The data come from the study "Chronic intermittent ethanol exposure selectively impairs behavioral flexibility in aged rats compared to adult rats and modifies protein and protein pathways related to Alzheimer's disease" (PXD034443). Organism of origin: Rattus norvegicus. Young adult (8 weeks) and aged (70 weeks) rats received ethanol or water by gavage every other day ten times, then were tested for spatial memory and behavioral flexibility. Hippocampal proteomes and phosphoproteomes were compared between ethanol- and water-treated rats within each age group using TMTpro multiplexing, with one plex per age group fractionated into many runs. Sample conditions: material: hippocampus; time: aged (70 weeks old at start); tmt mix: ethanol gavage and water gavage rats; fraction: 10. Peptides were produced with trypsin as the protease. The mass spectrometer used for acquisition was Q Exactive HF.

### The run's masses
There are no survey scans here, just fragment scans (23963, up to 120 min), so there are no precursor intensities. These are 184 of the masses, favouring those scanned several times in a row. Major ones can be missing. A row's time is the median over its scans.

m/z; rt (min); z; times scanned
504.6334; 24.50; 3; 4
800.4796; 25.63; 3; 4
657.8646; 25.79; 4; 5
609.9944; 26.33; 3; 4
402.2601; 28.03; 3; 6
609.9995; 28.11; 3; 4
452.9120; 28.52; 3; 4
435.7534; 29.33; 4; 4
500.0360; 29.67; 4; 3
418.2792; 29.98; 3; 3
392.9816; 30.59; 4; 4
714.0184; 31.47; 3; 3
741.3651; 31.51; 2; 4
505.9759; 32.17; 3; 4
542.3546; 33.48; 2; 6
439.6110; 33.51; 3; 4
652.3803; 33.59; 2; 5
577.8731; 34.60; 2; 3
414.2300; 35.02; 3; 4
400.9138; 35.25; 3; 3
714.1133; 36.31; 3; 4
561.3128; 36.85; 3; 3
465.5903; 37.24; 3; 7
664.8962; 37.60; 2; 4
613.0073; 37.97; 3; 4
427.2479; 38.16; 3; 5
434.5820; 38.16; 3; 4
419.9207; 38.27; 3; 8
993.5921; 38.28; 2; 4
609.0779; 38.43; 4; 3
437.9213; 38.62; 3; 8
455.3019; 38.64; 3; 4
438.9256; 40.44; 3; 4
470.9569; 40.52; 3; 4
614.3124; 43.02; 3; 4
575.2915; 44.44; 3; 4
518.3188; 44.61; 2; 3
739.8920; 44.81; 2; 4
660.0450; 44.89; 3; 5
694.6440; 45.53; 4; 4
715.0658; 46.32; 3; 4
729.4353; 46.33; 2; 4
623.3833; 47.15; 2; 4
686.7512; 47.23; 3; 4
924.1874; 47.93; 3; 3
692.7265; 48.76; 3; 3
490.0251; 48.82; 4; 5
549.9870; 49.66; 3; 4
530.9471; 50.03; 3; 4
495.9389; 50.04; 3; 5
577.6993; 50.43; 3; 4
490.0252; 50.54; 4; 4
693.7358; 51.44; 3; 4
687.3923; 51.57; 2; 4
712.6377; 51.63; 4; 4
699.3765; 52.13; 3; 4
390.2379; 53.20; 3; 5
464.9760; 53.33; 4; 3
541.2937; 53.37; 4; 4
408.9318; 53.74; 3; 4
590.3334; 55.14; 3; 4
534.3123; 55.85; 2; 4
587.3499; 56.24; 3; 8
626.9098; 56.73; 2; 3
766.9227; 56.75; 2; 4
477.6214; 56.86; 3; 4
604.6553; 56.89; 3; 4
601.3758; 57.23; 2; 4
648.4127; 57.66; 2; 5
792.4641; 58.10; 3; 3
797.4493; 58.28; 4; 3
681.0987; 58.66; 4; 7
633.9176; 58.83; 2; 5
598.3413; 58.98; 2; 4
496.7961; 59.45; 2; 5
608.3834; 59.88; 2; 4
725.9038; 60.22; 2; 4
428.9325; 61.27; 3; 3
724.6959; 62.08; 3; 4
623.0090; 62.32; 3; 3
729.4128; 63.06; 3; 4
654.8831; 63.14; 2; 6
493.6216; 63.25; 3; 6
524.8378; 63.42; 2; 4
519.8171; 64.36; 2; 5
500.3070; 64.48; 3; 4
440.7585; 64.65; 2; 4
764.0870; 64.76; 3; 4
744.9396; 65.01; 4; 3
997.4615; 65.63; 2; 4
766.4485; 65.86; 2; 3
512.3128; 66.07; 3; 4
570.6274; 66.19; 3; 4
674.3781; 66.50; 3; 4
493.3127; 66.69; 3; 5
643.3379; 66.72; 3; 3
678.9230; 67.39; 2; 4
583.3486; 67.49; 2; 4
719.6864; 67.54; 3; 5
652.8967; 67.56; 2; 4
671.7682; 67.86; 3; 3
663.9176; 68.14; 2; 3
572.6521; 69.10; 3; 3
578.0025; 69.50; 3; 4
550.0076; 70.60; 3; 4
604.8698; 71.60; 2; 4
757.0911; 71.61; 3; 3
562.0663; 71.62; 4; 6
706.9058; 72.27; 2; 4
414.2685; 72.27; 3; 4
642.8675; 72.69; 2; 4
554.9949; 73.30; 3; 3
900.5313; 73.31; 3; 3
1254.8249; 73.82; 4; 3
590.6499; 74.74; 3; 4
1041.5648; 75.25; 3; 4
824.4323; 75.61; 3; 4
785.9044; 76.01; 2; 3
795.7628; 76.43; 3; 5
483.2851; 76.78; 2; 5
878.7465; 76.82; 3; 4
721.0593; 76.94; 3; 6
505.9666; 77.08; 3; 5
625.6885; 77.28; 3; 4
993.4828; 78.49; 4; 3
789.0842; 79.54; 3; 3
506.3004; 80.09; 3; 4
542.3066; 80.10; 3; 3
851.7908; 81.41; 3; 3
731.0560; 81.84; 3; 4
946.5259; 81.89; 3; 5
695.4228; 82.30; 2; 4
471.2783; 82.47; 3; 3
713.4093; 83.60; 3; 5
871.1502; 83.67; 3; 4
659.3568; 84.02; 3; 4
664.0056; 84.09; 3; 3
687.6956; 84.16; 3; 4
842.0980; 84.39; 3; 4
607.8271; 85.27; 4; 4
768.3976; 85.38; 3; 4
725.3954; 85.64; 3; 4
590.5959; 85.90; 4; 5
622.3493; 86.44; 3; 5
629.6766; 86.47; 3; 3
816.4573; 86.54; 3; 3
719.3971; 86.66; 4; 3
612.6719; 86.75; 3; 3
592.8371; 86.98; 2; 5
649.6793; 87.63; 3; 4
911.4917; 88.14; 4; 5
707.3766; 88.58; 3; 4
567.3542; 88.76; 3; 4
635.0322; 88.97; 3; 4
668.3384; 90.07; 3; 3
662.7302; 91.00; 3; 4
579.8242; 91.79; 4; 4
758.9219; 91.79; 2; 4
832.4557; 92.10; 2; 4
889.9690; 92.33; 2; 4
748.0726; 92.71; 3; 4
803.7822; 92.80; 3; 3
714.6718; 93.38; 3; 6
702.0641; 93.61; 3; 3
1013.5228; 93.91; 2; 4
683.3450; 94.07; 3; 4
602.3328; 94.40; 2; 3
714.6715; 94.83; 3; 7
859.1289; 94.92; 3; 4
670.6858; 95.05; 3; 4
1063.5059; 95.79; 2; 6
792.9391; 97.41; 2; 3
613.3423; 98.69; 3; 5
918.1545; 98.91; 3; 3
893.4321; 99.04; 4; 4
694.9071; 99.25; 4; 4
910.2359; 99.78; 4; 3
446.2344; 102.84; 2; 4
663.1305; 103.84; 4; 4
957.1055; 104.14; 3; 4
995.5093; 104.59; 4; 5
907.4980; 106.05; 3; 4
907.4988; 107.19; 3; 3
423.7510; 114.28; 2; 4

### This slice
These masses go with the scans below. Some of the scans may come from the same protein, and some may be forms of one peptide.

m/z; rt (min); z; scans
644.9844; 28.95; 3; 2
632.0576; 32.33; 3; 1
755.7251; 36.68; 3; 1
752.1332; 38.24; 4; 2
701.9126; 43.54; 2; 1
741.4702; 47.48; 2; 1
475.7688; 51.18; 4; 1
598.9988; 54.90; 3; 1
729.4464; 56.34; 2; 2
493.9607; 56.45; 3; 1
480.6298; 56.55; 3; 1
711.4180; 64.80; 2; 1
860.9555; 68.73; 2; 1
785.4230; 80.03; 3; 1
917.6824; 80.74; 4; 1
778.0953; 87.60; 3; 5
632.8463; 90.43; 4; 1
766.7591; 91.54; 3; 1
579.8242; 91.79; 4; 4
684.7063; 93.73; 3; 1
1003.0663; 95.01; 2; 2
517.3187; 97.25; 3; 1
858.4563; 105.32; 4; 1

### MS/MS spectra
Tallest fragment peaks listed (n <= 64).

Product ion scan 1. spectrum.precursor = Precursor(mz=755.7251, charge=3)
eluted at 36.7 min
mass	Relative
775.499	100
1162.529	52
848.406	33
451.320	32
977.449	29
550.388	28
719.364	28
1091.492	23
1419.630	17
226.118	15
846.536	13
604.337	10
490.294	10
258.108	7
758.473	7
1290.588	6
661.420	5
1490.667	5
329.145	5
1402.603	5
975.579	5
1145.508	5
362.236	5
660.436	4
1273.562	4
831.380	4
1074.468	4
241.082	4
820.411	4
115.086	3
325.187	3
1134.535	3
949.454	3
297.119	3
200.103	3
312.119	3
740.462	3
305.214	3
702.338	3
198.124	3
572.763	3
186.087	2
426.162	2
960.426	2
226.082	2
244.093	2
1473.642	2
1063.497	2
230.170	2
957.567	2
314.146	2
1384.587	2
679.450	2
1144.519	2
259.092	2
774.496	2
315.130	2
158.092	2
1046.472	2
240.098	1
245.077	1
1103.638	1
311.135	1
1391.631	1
Annotation: internal-NA-CO (158.09), internal-NA (186.09), internal-PQ-CO (198.12), internal-AQ (200.10), internal-EN-H2O (226.08), internal-PQ (226.12), internal-QE-H2O (240.10), internal-EE-H2O (241.08), internal-EN (244.09), internal-DE (245.08), internal-QE (258.11), internal-EE (259.09), internal-ENA-H2O (297.12), intact tag (305.21), internal-AQE-H2O (311.14), internal-NAQ (314.15), internal-ENA (315.13), internal-PQV (325.19), internal-AQE (329.15), b1 (362.24), y1 (451.32), b2 (490.29), y2 (550.39), b3 (604.34), y3-H2O (660.44), y3-NH3 (661.42), b4-NH3 (702.34), b4 (719.36), y4-NH3 (758.47), y4 (775.50), a5 (820.41), b5-NH3 (831.38), y5 (846.54), b5 (848.41), a6 (949.45), y6-H2O (957.57), b6-NH3 (960.43), y6 (975.58), b6 (977.45), a7 (1063.50), b7-NH3 (1074.47), b7 (1091.49), y7 (1103.64), a8 (1134.54), b8-H2O (1144.52), b8-NH3 (1145.51), b8 (1162.53), b9-NH3 (1273.56), b9 (1290.59), a10 (1391.63), b10-NH3 (1402.60), b10 (1419.63), b11-NH3 (1473.64), b11 (1490.67)
Best candidate: [TMTpro]-GQNDEENAQEAPQVK[TMTpro]
Confidence: confident

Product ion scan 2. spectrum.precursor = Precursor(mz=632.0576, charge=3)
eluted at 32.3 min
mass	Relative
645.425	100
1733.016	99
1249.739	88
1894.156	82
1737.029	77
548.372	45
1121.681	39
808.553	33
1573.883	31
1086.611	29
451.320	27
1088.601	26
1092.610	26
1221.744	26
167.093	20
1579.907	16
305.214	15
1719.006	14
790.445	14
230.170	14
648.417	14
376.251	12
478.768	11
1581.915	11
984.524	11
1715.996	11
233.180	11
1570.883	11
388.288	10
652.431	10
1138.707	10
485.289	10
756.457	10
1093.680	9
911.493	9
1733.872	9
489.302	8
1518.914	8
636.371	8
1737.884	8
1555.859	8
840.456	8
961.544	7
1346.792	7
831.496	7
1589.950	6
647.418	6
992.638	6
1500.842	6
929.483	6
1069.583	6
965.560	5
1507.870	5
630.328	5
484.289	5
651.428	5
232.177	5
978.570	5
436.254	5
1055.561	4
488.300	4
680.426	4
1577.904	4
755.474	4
Annotation: intact tag (305.21), b1 (376.25), y1 (451.32), y2 (548.37), y3 (645.43), y4-H2O (755.47), y4-NH3 (756.46), b2 (808.55), b4 (992.64), y7-NH3 (1069.58), y7 (1086.61), a5 (1093.68), b5 (1121.68), a6 (1221.74), b6 (1249.74), b7 (1346.79), y8 (1518.91), precursor (1894.16)
Best candidate: [TMTpro]-AK[TMTpro]PSEQPPK[TMTpro]
Confidence: confident

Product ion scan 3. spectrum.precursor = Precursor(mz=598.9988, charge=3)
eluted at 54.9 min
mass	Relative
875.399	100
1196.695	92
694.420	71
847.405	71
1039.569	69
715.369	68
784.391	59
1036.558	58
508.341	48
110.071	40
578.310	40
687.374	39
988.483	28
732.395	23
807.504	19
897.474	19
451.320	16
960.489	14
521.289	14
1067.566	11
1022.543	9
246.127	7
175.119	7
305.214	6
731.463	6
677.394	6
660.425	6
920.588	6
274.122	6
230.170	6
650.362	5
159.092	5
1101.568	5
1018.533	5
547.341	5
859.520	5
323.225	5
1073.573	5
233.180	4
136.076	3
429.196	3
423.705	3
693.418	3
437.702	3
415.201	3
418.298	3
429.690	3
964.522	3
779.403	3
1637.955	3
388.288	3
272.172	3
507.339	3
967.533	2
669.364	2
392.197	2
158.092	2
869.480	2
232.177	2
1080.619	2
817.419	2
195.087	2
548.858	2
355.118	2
Annotation: immonium H (110.07), immonium W (159.09), internal-GH (195.09), internal-C[Carbamidomethyl]L-CO (246.13), internal-C[Carbamidomethyl]L (274.12), intact tag (305.21), internal-GHC[Carbamidomethyl] (355.12), b5-H2O^2 (429.20), y1 (451.32), y2 (508.34), b2 (521.29), b3 (578.31), y3-NH3 (677.39), a4 (687.37), y3 (694.42), b4 (715.37), y4 (807.50), a5 (847.41), b5 (875.40), y5 (920.59), a6 (960.49), b6 (988.48), a7 (1073.57), y6 (1080.62), b7 (1101.57)
Best candidate: [TMTpro]-TDGHC[Carbamidomethyl]LIWGK[TMTpro]
Confidence: confident
Looks chimeric with: [TMTpro]-LELAQYR (2+, m/z 598.85): y1 (175.12), b2 (547.34), y5 (650.36), b3 (660.43), b4 (731.46), y6 (779.40), b5 (859.52)

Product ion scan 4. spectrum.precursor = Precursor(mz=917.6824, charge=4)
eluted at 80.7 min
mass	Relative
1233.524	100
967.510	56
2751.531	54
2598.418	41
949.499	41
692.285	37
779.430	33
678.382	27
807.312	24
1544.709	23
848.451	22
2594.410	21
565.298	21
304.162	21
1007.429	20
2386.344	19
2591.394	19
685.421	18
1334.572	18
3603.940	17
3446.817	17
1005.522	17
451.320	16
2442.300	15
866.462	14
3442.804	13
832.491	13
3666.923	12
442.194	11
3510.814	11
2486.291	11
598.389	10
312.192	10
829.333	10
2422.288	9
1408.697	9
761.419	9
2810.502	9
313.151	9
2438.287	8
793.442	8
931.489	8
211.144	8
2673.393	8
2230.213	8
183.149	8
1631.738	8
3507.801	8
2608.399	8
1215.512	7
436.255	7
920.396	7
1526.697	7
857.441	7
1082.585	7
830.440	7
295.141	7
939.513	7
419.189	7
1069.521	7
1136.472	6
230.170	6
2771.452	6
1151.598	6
Annotation: internal-PL-CO (183.15), internal-PL (211.14), internal-PSQ-H2O (295.14), y2 (304.16), internal-PLT (312.19), internal-PSQ (313.15), y3 (419.19), b1 (436.26), internal-PSQE (442.19), b2 (565.30), b3 (678.38), y6 (692.29), b4-H2O (761.42), b4 (779.43), y7 (807.31), b5-H2O (848.45), b5 (866.46), y8 (920.40), a6 (939.51), b6-H2O (949.50), b6 (967.51), y9 (1007.43), y10 (1136.47), b8 (1151.60), y11-H2O (1215.51), y11 (1233.52), y12 (1334.57), b10 (1408.70), y14-H2O (1526.70), y14 (1544.71), y15 (1631.74)
Best candidate: [TMTpro]-MELTSTPSQESAGGDLQSPLTPESIN[Deamidated]GTDDER
Confidence: confident

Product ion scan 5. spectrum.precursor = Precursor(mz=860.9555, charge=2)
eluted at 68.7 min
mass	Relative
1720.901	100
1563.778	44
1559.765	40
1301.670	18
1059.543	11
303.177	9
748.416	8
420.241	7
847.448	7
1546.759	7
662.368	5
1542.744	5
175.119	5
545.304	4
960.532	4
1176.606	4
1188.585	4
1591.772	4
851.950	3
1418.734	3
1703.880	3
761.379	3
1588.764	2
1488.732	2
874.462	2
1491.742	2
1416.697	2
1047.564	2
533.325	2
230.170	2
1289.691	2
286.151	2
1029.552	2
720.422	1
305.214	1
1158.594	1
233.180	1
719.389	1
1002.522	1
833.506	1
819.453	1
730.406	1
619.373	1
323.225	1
Annotation: y1 (175.12), y2-NH3 (286.15), y2 (303.18), intact tag (305.21), b1 (420.24), b2 (533.33), y4 (545.30), b3 (662.37), b4 (719.39), y6 (761.38), a5 (819.45), b5 (847.45), precursor-H2O^2 (851.95), y7 (874.46), b6 (960.53), y8 (1002.52), b7-H2O (1029.55), b7 (1047.56), y9 (1059.54), b8-H2O (1158.59), b8 (1176.61), y10 (1188.59), b9 (1289.69), y11 (1301.67), b10 (1418.73), precursor (1720.90)
Best candidate: [TMTpro]-DLEGQLSELEQR
Confidence: confident

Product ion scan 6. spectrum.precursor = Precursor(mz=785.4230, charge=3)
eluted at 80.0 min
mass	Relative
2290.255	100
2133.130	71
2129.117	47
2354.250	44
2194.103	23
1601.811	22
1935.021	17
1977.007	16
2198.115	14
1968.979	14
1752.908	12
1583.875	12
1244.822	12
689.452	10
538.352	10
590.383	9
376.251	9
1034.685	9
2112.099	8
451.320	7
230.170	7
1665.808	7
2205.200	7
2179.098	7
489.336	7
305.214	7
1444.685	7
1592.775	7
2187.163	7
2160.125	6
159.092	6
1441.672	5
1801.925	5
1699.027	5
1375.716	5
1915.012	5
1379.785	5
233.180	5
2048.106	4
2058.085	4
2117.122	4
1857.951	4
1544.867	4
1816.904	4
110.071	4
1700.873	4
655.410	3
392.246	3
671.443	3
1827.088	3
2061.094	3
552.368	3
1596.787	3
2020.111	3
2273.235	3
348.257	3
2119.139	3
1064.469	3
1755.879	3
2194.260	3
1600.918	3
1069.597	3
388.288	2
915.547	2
Annotation: intact tag (305.21), a1 (348.26), b1 (376.25), y1 (451.32), b2 (489.34), y2 (538.35), b3 (590.38), b4-H2O (671.44), b4 (689.45), y11-CH4SO (1601.81), y11 (1665.81), y12-CH4SO (1700.87), b13-CH4SO (1752.91), y13-CH4SO (1801.93), b13 (1816.90), y14-CH4SO (1915.01), precursor (2354.25)
Best candidate: [TMTpro]-ALTVPELTQQM[Oxidation]FDSK[TMTpro] + a sodium ion in place of a proton (+21.982 Da) (site open)
Confidence: possible

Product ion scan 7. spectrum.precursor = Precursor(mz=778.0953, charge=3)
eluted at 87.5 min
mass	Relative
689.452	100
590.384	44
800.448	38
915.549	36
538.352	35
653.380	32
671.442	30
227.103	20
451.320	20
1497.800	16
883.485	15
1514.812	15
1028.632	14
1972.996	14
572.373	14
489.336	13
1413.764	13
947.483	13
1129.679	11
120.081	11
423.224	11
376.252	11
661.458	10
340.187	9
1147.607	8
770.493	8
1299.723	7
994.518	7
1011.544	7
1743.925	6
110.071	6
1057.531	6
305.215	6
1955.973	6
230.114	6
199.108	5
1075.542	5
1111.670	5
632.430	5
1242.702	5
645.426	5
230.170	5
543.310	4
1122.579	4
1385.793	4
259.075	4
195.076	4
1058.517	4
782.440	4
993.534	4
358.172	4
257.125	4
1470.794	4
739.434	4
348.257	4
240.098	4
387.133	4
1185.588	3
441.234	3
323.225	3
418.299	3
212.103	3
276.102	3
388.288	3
Annotation: immonium F (120.08), internal-PE-CO (199.11), internal-TQ-H2O (212.10), internal-PE (227.10), internal-TQ (230.11), internal-QQ (257.13), internal-QM[Oxidation] (276.10), intact tag (305.22), internal-PEL (340.19), a1 (348.26), internal-TQQ (358.17), b1 (376.25), internal-PELT (441.23), y1 (451.32), b2 (489.34), y2 (538.35), b3-H2O (572.37), b3 (590.38), y3 (653.38), a4 (661.46), b4-H2O (671.44), b4 (689.45), y4-H2O (782.44), y4 (800.45), y5-CH4SO (883.49), b6 (915.55), y5 (947.48), y6-CH4SO (1011.54), b7 (1028.63), y6-H2O (1057.53), y6-NH3 (1058.52), y6 (1075.54), b8-H2O (1111.67), b8 (1129.68), y7-H2O (1185.59), b10 (1385.79), b11-H2O (1514.81)
Best candidate: [TMTpro]-ALTVPELTQQM[Oxidation]FDSK[TMTpro]
Confidence: confident

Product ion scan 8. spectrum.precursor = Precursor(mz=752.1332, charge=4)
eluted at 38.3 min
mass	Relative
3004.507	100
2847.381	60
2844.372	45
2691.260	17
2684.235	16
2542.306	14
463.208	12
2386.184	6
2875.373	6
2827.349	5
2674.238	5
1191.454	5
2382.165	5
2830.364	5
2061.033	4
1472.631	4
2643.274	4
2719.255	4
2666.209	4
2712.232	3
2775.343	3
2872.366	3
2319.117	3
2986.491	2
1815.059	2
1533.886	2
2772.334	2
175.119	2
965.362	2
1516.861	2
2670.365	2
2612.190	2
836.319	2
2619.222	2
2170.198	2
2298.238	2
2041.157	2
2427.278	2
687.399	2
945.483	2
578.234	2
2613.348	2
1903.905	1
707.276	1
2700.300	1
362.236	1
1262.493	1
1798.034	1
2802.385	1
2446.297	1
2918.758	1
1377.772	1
Annotation: y1 (175.12), b1 (362.24), y4 (463.21), y5 (578.23), b4 (687.40), y6 (707.28), y7 (836.32), b6 (945.48), y8 (965.36), y10 (1191.45), y11 (1262.49), y13 (1472.63), b8-NH3 (1516.86), b8 (1533.89), b11-NH3 (1798.03), b11 (1815.06), b13 (2041.16), y15 (2061.03), b14 (2170.20), y17 (2319.12)
Best candidate: [TMTpro]-GPVEEEK[TMTpro]RPLAPEEEEDAGC[Carbamidomethyl]R
Confidence: probable

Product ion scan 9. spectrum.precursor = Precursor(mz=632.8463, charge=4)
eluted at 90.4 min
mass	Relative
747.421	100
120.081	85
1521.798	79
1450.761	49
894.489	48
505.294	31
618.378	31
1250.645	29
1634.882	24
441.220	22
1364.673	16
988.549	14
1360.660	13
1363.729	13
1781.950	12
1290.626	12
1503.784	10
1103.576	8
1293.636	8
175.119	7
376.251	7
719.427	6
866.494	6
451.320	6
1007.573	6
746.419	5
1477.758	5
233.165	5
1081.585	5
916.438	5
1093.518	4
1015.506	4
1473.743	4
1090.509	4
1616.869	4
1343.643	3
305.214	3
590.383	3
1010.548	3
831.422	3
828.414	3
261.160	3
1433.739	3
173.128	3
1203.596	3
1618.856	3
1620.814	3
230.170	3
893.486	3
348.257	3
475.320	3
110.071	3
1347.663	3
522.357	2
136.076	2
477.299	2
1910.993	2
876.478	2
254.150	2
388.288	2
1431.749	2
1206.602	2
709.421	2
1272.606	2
Annotation: immonium H (110.07), immonium F (120.08), y1 (175.12), internal-FL-CO (233.17), internal-FL (261.16), intact tag (305.21), a1 (348.26), b1 (376.25), y3 (441.22), a2 (477.30), b2 (505.29), a3 (590.38), b3 (618.38), a4 (719.43), b4 (747.42), a5 (866.49), b5-H2O (876.48), b5 (894.49), y5 (988.55), b6 (1007.57), y6 (1103.58), y7 (1250.65), y8 (1363.73), y9-NH3 (1433.74), y9 (1450.76), y10-H2O (1503.78), y10 (1521.80), y11-H2O (1616.87), y11 (1634.88), y12 (1781.95), y13 (1910.99)
Best candidate: [TMTpro]-AELEFLASIFDK[TMTpro]DHER
Confidence: confident

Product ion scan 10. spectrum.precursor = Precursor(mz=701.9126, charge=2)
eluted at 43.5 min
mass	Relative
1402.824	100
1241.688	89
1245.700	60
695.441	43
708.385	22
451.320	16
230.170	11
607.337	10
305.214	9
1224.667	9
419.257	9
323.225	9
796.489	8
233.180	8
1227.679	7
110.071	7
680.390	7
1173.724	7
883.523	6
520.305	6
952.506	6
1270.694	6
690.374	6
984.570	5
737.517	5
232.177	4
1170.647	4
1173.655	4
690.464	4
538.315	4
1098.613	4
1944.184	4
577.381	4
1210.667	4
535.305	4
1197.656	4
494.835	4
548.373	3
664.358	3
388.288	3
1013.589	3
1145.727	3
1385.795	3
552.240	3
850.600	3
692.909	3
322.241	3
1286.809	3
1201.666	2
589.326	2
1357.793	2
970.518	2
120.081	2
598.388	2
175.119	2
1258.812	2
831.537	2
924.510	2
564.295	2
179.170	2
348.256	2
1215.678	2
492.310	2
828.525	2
Annotation: immonium F (120.08), intact tag (305.21), b1 (419.26), y1 (451.32), a2 (492.31), b2 (520.31), b3-H2O (589.33), y2 (598.39), b3 (607.34), a4 (680.39), b4-H2O (690.37), precursor-H2O^2 (692.91), y3 (695.44), b4 (708.39), y4 (796.49), y5 (883.52), a6 (924.51), b6 (952.51), y6 (984.57), precursor (1402.82)
Best candidate: [TMTpro]-NTSTPFK[TMTpro]
Confidence: confident

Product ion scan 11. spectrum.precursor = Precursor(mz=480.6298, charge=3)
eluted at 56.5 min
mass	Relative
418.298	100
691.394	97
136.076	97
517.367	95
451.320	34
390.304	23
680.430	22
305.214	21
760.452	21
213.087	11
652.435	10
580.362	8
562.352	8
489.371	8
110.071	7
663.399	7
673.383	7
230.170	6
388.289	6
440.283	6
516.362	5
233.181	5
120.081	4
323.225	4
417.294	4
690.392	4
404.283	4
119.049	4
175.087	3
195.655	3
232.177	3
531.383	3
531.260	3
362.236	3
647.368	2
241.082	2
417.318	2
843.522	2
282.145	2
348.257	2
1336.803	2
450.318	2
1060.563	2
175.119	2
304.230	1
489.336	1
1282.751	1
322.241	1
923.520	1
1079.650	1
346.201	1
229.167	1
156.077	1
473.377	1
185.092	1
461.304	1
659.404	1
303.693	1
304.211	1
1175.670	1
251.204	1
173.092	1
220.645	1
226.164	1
Annotation: immonium Y (136.08), internal-T[Dehydrated]E-CO (185.09), internal-T[Dehydrated]E (213.09), y1^2 (226.16), intact tag (305.21), a1 (390.30), b1 (418.30), y1 (451.32), a2 (489.37), b2 (517.37), y2-H2O (562.35), y2 (580.36), a3 (652.44), y3 (663.40), b3 (680.43), y4 (760.45), y5 (923.52)
Best candidate: [TMTpro]-IVYPT[Dehydrated]EK[TMTpro]
Confidence: probable

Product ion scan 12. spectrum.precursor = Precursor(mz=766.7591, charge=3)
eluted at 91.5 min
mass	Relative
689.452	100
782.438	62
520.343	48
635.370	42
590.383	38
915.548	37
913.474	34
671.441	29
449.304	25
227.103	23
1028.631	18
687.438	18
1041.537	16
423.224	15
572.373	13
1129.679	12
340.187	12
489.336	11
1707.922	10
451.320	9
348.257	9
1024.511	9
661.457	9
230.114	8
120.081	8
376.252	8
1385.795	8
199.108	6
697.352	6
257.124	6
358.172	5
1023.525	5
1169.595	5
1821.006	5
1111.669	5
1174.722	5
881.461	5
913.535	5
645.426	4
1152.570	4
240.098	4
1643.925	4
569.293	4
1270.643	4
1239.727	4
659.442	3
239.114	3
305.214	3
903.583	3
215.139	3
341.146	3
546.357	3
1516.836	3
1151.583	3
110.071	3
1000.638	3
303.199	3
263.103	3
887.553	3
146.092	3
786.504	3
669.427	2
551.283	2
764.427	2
Compared with scan 7, this peptide measures about 34.01 Da lighter. Shared peaks include scan 7's b2, b3, b4, b6, b7, b8, b10 and y1. Moved by the same mass: that scan's y5 to 913.47, y6 to 1041.54.
Annotation: immonium F (120.08), internal-PE-CO (199.11), internal-LT (215.14), internal-PE (227.10), internal-TQ (230.11), internal-QQ (257.12), internal-FD (263.10), intact tag (305.21), internal-PEL (340.19), a1 (348.26), internal-TQQ (358.17), b1 (376.25), y1 (451.32), b2 (489.34), y2 (520.34), internal-PELTQ (569.29), b3-H2O (572.37), b3 (590.38), y3 (635.37), a4 (661.46), b4-H2O (671.44), b4 (689.45), internal-PELTQQ (697.35), y4-H2O (764.43), y4 (782.44), b5 (786.50), a6 (887.55), y5 (913.47), b6 (915.55), a7 (1000.64), y6-H2O (1023.53), y6-NH3 (1024.51), b7 (1028.63), y6 (1041.54), b8-H2O (1111.67), b8 (1129.68), y7-H2O (1151.58), y7-NH3 (1152.57), y7 (1169.60), b9-H2O (1239.73), y8 (1270.64), b10 (1385.80), b11 (1516.84)
Best candidate: [TMTpro]-ALTVPELTQQMFDS[Dehydrated]K[TMTpro]
Confidence: probable

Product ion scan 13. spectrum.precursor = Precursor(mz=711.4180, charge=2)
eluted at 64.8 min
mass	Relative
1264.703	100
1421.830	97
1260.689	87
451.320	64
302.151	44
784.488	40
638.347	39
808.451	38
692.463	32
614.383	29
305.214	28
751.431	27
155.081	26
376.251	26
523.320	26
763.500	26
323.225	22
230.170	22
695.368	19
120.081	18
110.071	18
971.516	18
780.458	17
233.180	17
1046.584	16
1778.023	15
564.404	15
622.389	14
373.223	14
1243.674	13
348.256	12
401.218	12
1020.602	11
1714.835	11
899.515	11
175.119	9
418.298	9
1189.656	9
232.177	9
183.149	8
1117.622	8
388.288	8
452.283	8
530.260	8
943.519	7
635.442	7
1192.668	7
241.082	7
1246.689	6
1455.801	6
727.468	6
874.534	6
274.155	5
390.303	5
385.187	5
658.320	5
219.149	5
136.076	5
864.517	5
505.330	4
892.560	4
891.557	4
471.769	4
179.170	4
Annotation: immonium F (120.08), immonium Y (136.08), intact tag (305.21), a1 (348.26), b1 (376.25), y1 (451.32), b2 (523.32), y2 (614.38), b3 (638.35), b4 (695.37), y3 (727.47), a5 (780.46), y4 (784.49), b5 (808.45), y5 (899.52), a6 (943.52), b6 (971.52), y6 (1046.58), precursor (1421.83)
Best candidate: [TMTpro]-AFDGLYK[TMTpro]
Confidence: confident

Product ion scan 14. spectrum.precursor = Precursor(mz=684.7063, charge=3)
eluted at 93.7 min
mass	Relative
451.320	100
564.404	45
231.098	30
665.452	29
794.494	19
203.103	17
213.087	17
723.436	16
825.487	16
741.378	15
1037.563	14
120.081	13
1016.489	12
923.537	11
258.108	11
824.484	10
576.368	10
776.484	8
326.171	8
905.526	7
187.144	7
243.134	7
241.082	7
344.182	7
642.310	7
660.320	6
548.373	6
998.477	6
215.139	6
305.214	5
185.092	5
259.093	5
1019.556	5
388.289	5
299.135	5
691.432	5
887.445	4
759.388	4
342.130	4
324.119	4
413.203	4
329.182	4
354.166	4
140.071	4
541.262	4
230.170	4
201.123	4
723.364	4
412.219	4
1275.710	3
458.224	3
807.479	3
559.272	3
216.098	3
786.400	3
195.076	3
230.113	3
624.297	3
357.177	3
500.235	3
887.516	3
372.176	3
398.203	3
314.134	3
Annotation: internal-TL-CO (187.14), internal-LS (201.12), a2 (203.10), b2-H2O (213.09), internal-TL (215.14), internal-SQ (216.10), internal-QT (230.11), b2 (231.10), internal-EE-H2O (241.08), internal-EL (243.13), internal-QE (258.11), internal-EE (259.09), intact tag (305.21), b3-H2O (326.17), internal-LSQ (329.18), b3 (344.18), internal-ELE-H2O (354.17), internal-VQE (357.18), internal-ELE (372.18), b4-H2O (413.20), y1 (451.32), internal-ELSQ (458.22), internal-QELE (500.24), b5-H2O (541.26), b5 (559.27), y2 (564.40), b6-H2O (642.31), b6 (660.32), y3 (665.45), b7-H2O (741.38), b7 (759.39), y4-H2O (776.48), y4 (794.49), b8 (887.45), y5-H2O (905.53), y5 (923.54), b9-H2O (998.48), b9 (1016.49), y8-H2O (1275.71)
Best candidate: TELSQTVQELEETLK[TMTpro]
Confidence: confident

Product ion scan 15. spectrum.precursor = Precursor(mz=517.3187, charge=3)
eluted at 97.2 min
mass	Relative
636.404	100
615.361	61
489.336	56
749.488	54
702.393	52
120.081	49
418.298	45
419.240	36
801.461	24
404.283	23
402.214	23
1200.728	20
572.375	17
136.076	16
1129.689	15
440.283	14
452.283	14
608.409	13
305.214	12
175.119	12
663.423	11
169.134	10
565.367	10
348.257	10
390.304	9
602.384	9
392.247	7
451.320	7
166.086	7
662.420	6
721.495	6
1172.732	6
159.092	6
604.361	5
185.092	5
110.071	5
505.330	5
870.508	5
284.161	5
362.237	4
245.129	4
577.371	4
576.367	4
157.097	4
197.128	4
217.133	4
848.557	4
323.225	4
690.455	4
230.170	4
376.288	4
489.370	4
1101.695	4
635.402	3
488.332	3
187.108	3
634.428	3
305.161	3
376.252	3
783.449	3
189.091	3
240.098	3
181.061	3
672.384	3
Annotation: immonium F (120.08), internal-SP-CO (157.10), internal-PV-CO (169.13), y1 (175.12), internal-SP (185.09), internal-VS (187.11), internal-PV (197.13), internal-PF-CO (217.13), internal-PF (245.13), internal-VSP (284.16), y2-NH3 (305.16), intact tag (305.21), a1 (390.30), y3-NH3 (402.21), b1 (418.30), y3 (419.24), b2 (489.34), a3 (608.41), y5 (615.36), b3 (636.40), y6 (702.39), a4 (721.50), b4 (749.49), y7-H2O (783.45), y7 (801.46), b5 (848.56)
Best candidate: [TMTpro]-LAFLVSPVPFR
Confidence: confident

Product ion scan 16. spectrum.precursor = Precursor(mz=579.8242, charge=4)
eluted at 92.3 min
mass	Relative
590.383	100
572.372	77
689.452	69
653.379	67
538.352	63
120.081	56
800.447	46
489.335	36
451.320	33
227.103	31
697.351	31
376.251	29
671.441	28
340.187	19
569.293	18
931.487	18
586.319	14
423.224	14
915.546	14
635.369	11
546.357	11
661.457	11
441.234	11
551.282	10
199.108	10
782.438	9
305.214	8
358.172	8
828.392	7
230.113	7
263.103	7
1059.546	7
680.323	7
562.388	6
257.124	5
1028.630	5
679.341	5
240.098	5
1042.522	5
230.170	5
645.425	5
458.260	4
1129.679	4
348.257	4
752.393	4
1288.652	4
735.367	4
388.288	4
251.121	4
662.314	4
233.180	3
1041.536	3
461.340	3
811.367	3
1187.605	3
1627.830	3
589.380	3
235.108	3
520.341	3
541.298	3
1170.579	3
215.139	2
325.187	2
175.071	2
Compared with scan 7, this peptide measures about 16.00 Da lighter. Recurring here: that scan's b4, b6, b7, b8, y1, y2, y3 and y4. Moved by the same mass: scan 7's y5 to 931.49, y6 to 1059.55.
Annotation: immonium F (120.08), internal-PE-CO (199.11), internal-LT (215.14), internal-PE (227.10), internal-TQ (230.11), internal-FD-CO (235.11), internal-QQ (257.12), internal-FD (263.10), intact tag (305.21), internal-PEL (340.19), a1 (348.26), internal-TQQ (358.17), b1 (376.25), internal-PELT (441.23), y1 (451.32), a2 (461.34), b2 (489.34), y2-H2O (520.34), y2 (538.35), a3 (562.39), internal-PELTQ (569.29), b3-H2O (572.37), b3 (590.38), y3-H2O (635.37), y3 (653.38), a4 (661.46), b4-H2O (671.44), b4 (689.45), internal-PELTQQ (697.35), y4-H2O (782.44), y4 (800.45), b6 (915.55), y5 (931.49), b7 (1028.63), y6-H2O (1041.54), y6-NH3 (1042.52), y6 (1059.55), b8 (1129.68), y7-NH3 (1170.58), y7 (1187.61), y8 (1288.65), y11 (1627.83)
Best candidate: [TMTpro]-ALTVPELTQQMFDSK[TMTpro]
Confidence: confident

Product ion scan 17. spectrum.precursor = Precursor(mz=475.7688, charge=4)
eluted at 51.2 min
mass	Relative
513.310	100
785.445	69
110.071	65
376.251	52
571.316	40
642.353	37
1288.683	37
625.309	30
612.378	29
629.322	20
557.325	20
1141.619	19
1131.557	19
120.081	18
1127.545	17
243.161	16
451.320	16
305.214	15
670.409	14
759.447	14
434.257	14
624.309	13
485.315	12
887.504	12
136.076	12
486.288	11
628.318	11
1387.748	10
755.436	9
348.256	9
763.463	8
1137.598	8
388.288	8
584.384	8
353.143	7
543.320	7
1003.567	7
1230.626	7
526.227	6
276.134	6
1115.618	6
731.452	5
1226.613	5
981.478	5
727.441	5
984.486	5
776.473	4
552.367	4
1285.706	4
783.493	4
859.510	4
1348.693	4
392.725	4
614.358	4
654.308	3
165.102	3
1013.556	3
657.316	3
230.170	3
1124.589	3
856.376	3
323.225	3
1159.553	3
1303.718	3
Annotation: immonium H (110.07), immonium F (120.08), internal-FQ (276.13), intact tag (305.21), a1 (348.26), b1 (376.25), y1 (451.32), a2 (485.32), b2 (513.31), internal-FQID[Cation:Na] (526.23), y2 (552.37), y7^2 (571.32), a3 (584.38), b3 (612.38), a4 (731.45), b4 (759.45), y4 (763.46), a5 (859.51), b5 (887.50), y6 (1013.56), y7-NH3 (1124.59), b7 (1137.60), y7 (1141.62), y8 (1288.68), b9 (1348.69), y9 (1387.75)
Best candidate: [TMTpro]-AHVFQIDPNTK[TMTpro], carrying a sodium ion in place of a proton (+21.982 Da) at an undetermined site
Confidence: probable

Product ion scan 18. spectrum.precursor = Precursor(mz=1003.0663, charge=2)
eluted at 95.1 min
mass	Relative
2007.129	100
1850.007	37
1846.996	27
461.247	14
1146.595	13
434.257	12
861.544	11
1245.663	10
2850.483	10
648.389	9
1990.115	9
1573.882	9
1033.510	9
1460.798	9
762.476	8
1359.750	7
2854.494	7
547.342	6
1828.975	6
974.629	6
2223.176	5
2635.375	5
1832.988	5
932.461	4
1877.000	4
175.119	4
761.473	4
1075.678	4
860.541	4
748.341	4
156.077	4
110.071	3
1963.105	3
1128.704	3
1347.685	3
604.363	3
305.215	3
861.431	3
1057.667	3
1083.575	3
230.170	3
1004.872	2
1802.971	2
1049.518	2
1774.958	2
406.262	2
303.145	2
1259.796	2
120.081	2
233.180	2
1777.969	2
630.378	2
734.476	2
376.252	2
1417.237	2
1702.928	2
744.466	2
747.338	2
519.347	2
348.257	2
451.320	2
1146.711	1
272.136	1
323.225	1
Annotation: y1 (175.12), y2-NH3 (272.14), intact tag (305.22), a1 (406.26), b1 (434.26), y4 (461.25), a2 (519.35), b2 (547.34), b3-H2O (630.38), b3 (648.39), y7 (747.34), b4 (761.47), b5 (860.54)
Best candidate: [TMTpro]-ELTLVLTAIGNDTANR
Confidence: probable

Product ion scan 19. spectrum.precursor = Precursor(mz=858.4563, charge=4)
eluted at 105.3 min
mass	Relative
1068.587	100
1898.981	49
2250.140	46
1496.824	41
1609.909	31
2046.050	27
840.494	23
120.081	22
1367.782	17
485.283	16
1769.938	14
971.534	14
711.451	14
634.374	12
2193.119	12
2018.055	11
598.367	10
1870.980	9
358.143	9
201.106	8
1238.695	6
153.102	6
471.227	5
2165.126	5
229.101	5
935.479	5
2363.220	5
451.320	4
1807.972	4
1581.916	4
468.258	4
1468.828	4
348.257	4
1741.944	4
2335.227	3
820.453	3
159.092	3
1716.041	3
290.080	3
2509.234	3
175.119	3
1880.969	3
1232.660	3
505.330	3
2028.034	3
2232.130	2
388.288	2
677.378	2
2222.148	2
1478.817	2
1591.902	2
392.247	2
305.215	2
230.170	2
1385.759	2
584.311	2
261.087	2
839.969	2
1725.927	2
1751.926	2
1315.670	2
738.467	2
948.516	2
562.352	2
Annotation: immonium F (120.08), immonium W (159.09), y1 (175.12), internal-PM-CO (201.11), internal-PM (229.10), internal-C[Carbamidomethyl]E (290.08), intact tag (305.22), internal-PME (358.14), b1 (392.25), y4-NH3 (468.26), internal-IPME (471.23), y4 (485.28), b2 (505.33), internal-K[TMTpro]E (562.35), internal-PMEIL (584.31), y5 (598.37), b3 (634.37), internal-DK[TMTpro]E (677.38), y6 (711.45), b4 (820.45), y7 (840.49), b5 (935.48), y8 (971.53), y9 (1068.59), y11 (1238.70), b6 (1367.78), y12 (1385.76), a7 (1468.83), b7-H2O (1478.82), b7 (1496.82), a8 (1581.92), b8-H2O (1591.90), b8 (1609.91), a9 (1741.94), b9-H2O (1751.93), b9 (1769.94), a10 (1870.98), b10-H2O (1880.97), b10 (1898.98), a11 (2018.06), b11-H2O (2028.03), b11 (2046.05), a12 (2165.13), b12 (2193.12), a13 (2222.15), b13-H2O (2232.13), b13 (2250.14), a14 (2335.23), b14 (2363.22)
Best candidate: [TMTpro]-SLEWDK[TMTpro]ELC[Carbamidomethyl]EFFGIPMEILPNVR
Confidence: confident

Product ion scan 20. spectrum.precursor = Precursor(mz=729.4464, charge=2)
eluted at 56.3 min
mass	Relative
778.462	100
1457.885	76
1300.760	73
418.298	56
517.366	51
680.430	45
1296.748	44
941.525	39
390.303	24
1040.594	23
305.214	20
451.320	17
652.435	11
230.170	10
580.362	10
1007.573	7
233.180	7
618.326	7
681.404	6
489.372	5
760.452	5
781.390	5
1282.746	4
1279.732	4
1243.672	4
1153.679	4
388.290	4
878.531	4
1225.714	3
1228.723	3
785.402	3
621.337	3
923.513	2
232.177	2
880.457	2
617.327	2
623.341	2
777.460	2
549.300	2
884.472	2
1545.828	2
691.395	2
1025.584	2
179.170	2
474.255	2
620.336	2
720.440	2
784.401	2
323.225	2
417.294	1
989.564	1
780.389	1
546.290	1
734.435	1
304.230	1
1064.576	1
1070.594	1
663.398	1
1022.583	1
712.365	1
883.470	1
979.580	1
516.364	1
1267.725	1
Compared with scan 11, this peptide measures about 18.01 Da heavier. Recurring here: that scan's b1, b2, b3, y1 and y2. Shifted by that mass: scan 11's y3 to 681.40, y4 to 778.46, y5 to 941.53.
Annotation: intact tag (305.21), a1 (390.30), b1 (418.30), y1 (451.32), a2 (489.37), b2 (517.37), y2 (580.36), a3 (652.44), y3-H2O (663.40), b3 (680.43), y3 (681.40), precursor-H2O^2 (720.44), y4-H2O (760.45), y4 (778.46), b5 (878.53), y5-H2O (923.51), y5 (941.53), a6 (979.58), b6-H2O (989.56), b6 (1007.57), y6-H2O (1022.58), y6 (1040.59), precursor (1457.89)
Best candidate: [TMTpro]-IVYPTEK[TMTpro]
Confidence: confident

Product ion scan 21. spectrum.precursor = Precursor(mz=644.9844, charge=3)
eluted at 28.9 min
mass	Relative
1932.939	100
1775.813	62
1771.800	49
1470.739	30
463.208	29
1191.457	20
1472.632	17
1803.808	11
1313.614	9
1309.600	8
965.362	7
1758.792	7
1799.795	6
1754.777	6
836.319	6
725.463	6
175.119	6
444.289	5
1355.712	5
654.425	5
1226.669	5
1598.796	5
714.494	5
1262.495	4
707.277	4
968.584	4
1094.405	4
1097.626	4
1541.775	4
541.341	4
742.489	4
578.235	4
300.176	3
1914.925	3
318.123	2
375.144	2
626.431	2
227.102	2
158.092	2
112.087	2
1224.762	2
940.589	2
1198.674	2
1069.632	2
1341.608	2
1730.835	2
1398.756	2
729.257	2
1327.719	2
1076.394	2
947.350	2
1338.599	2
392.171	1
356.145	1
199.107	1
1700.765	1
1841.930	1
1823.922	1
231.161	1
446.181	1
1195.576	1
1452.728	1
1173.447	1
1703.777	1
Relative to scan 8, this peptide measures about 1072.57 Da lighter. Recurring here: that scan's y4, y5, y6, y7, y8, y10, y11 and y13. Moved by the same mass: scan 8's b11 to 742.49 (b4 here), b13 to 968.58 (b6 here), b14 to 1097.63 (b7 here).
Annotation: immonium R-NH3 (112.09), y1-NH3 (158.09), y1 (175.12), b1^2 (231.16), y2-NH3 (318.12), internal-PEE (356.15), y3-NH3 (375.14), y3 (392.17), y4-NH3 (446.18), y4 (463.21), b2-NH3 (541.34), y5 (578.24), b3-NH3 (654.43), y6 (707.28), a4 (714.49), b4-NH3 (725.46), internal-PEEEED (729.26), b4 (742.49), y7 (836.32), a6 (940.59), y8-H2O (947.35), y8 (965.36), b6 (968.58), a7 (1069.63), y9-H2O (1076.39), y9 (1094.41), b7 (1097.63), y10-H2O (1173.45), y10 (1191.46), a8 (1198.67), b8 (1226.67), y11 (1262.50), a9 (1327.72), b9 (1355.71), b10-H2O (1452.73), b10 (1470.74), y13 (1472.63), b11 (1541.78), b12 (1598.80), precursor (1932.94)
Best candidate: [TMTpro]-RPLAPEEEEDAGC[Carbamidomethyl]R
Confidence: confident

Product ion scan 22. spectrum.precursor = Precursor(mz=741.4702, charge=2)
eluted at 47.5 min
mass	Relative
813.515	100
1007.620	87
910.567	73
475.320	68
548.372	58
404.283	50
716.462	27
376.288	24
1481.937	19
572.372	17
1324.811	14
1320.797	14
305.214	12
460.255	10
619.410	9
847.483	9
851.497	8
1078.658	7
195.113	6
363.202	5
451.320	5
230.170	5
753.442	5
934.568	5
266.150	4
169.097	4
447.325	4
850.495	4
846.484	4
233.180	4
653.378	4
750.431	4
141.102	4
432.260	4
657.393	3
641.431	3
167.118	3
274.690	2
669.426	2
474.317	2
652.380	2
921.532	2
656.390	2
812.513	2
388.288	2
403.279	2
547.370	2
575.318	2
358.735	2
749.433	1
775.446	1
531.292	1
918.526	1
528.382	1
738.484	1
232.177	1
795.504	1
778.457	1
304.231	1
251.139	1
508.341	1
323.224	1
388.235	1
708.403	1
Annotation: internal-AP-CO (141.10), internal-PP-CO (167.12), internal-AP (169.10), internal-PP (195.11), internal-APP (266.15), intact tag (305.21), y4^2 (358.74), internal-APPP (363.20), a1 (376.29), b1 (404.28), a2 (447.33), y1 (451.32), internal-PPPPA (460.26), b2 (475.32), y2 (548.37), b3 (572.37), y3 (619.41), a4 (641.43), b4 (669.43), y4 (716.46), y5 (813.52), y6 (910.57), b7 (934.57), y7 (1007.62), y8 (1078.66), precursor (1481.94)
Best candidate: [TMTpro]-VAPPPPAPK[TMTpro]
Confidence: confident

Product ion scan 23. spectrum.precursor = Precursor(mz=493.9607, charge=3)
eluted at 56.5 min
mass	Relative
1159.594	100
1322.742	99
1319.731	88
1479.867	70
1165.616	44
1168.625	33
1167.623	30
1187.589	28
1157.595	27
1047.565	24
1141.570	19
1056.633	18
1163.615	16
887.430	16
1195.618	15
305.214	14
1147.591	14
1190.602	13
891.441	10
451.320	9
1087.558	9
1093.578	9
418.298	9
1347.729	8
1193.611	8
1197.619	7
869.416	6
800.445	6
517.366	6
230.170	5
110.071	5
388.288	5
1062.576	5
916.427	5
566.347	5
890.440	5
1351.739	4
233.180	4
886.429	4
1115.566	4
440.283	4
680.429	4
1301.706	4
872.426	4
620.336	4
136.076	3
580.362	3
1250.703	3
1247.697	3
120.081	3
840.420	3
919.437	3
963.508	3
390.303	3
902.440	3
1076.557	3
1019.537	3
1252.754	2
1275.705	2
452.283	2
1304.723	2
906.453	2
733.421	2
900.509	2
Annotation: no ion series assigned
Best candidate: not identified

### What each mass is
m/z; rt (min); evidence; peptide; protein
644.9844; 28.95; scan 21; [TMTpro]-RPLAPEEEEDAGC[Carbamidomethyl]R; Fam131b
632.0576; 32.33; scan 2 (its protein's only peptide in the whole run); [TMTpro]-AK[TMTpro]PSEQPPK[TMTpro]; Washc2 (rests on one peptide)
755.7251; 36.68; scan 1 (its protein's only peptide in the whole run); [TMTpro]-GQNDEENAQEAPQVK[TMTpro]; Macrod2 (rests on one peptide)
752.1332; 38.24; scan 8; [TMTpro]-GPVEEEK[TMTpro]RPLAPEEEEDAGC[Carbamidomethyl]R; Fam131b
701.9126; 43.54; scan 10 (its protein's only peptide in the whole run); [TMTpro]-NTSTPFK[TMTpro]; Protein C1orf43 homolog (Q5XII8) (rests on one peptide)
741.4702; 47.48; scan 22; [TMTpro]-VAPPPPAPK[TMTpro]; Agap2
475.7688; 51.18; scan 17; [TMTpro]-AHVFQIDPNTK[TMTpro] and a sodium ion in place of a proton (+21.982 Da), position not fixed by the fragments; Homer1
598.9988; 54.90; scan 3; [TMTpro]-TDGHC[Carbamidomethyl]LIWGK[TMTpro]; Dhcr7
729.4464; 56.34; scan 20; [TMTpro]-IVYPTEK[TMTpro]; Lasp1
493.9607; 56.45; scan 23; not assigned; -
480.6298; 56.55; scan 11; [TMTpro]-IVYPT[Dehydrated]EK[TMTpro]; Lasp1
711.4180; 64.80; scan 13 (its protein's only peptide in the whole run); [TMTpro]-AFDGLYK[TMTpro]; Sema4b (rests on one peptide)
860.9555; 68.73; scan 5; [TMTpro]-DLEGQLSELEQR; Homer1
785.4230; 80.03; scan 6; [TMTpro]-ALTVPELTQQM[Oxidation]FDSK[TMTpro] + a sodium ion in place of a proton (+21.982 Da) (site open) (only a guess); Tubb2a (or a close relative), if the peptide is right
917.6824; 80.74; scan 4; [TMTpro]-MELTSTPSQESAGGDLQSPLTPESIN[Deamidated]GTDDER; Homer1
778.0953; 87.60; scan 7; [TMTpro]-ALTVPELTQQM[Oxidation]FDSK[TMTpro]; Tubb2a (or a close relative)
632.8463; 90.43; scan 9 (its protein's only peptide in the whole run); [TMTpro]-AELEFLASIFDK[TMTpro]DHER; Ube2q2l (rests on one peptide)
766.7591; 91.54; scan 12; [TMTpro]-ALTVPELTQQMFDS[Dehydrated]K[TMTpro]; Tubb2a (or a close relative)
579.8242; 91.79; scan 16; [TMTpro]-ALTVPELTQQMFDSK[TMTpro]; Tubb2a (or a close relative)
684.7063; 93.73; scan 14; TELSQTVQELEETLK[TMTpro]; Homer1
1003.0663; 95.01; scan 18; [TMTpro]-ELTLVLTAIGNDTANR; Agap2
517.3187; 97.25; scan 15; [TMTpro]-LAFLVSPVPFR; Sorbs2
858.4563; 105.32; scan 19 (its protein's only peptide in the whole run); [TMTpro]-SLEWDK[TMTpro]ELC[Carbamidomethyl]EFFGIPMEILPNVR; Gk (rests on one peptide)

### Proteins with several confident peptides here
- Scans 4, 5, 14 and 17: 4 peptides of Homer protein homolog 1 (Homer1, Q9Z214). These scans cover residues 11-21, 121-152, 259-273 and 312-323 of its 366 residues.
- Scans 8 and 21: 2 peptides of Protein FAM131B (Fam131b, Q568Z1). These scans cover residues 271-291 of its 332 residues.
- Scans 18 and 22: 2 peptides of Arf-GAP with GTPase, ANK repeat and PH domain-containing protein 2 (Agap2, Q8CGU4). These scans cover residues 180-188 and 988-1003 of its 1186 residues.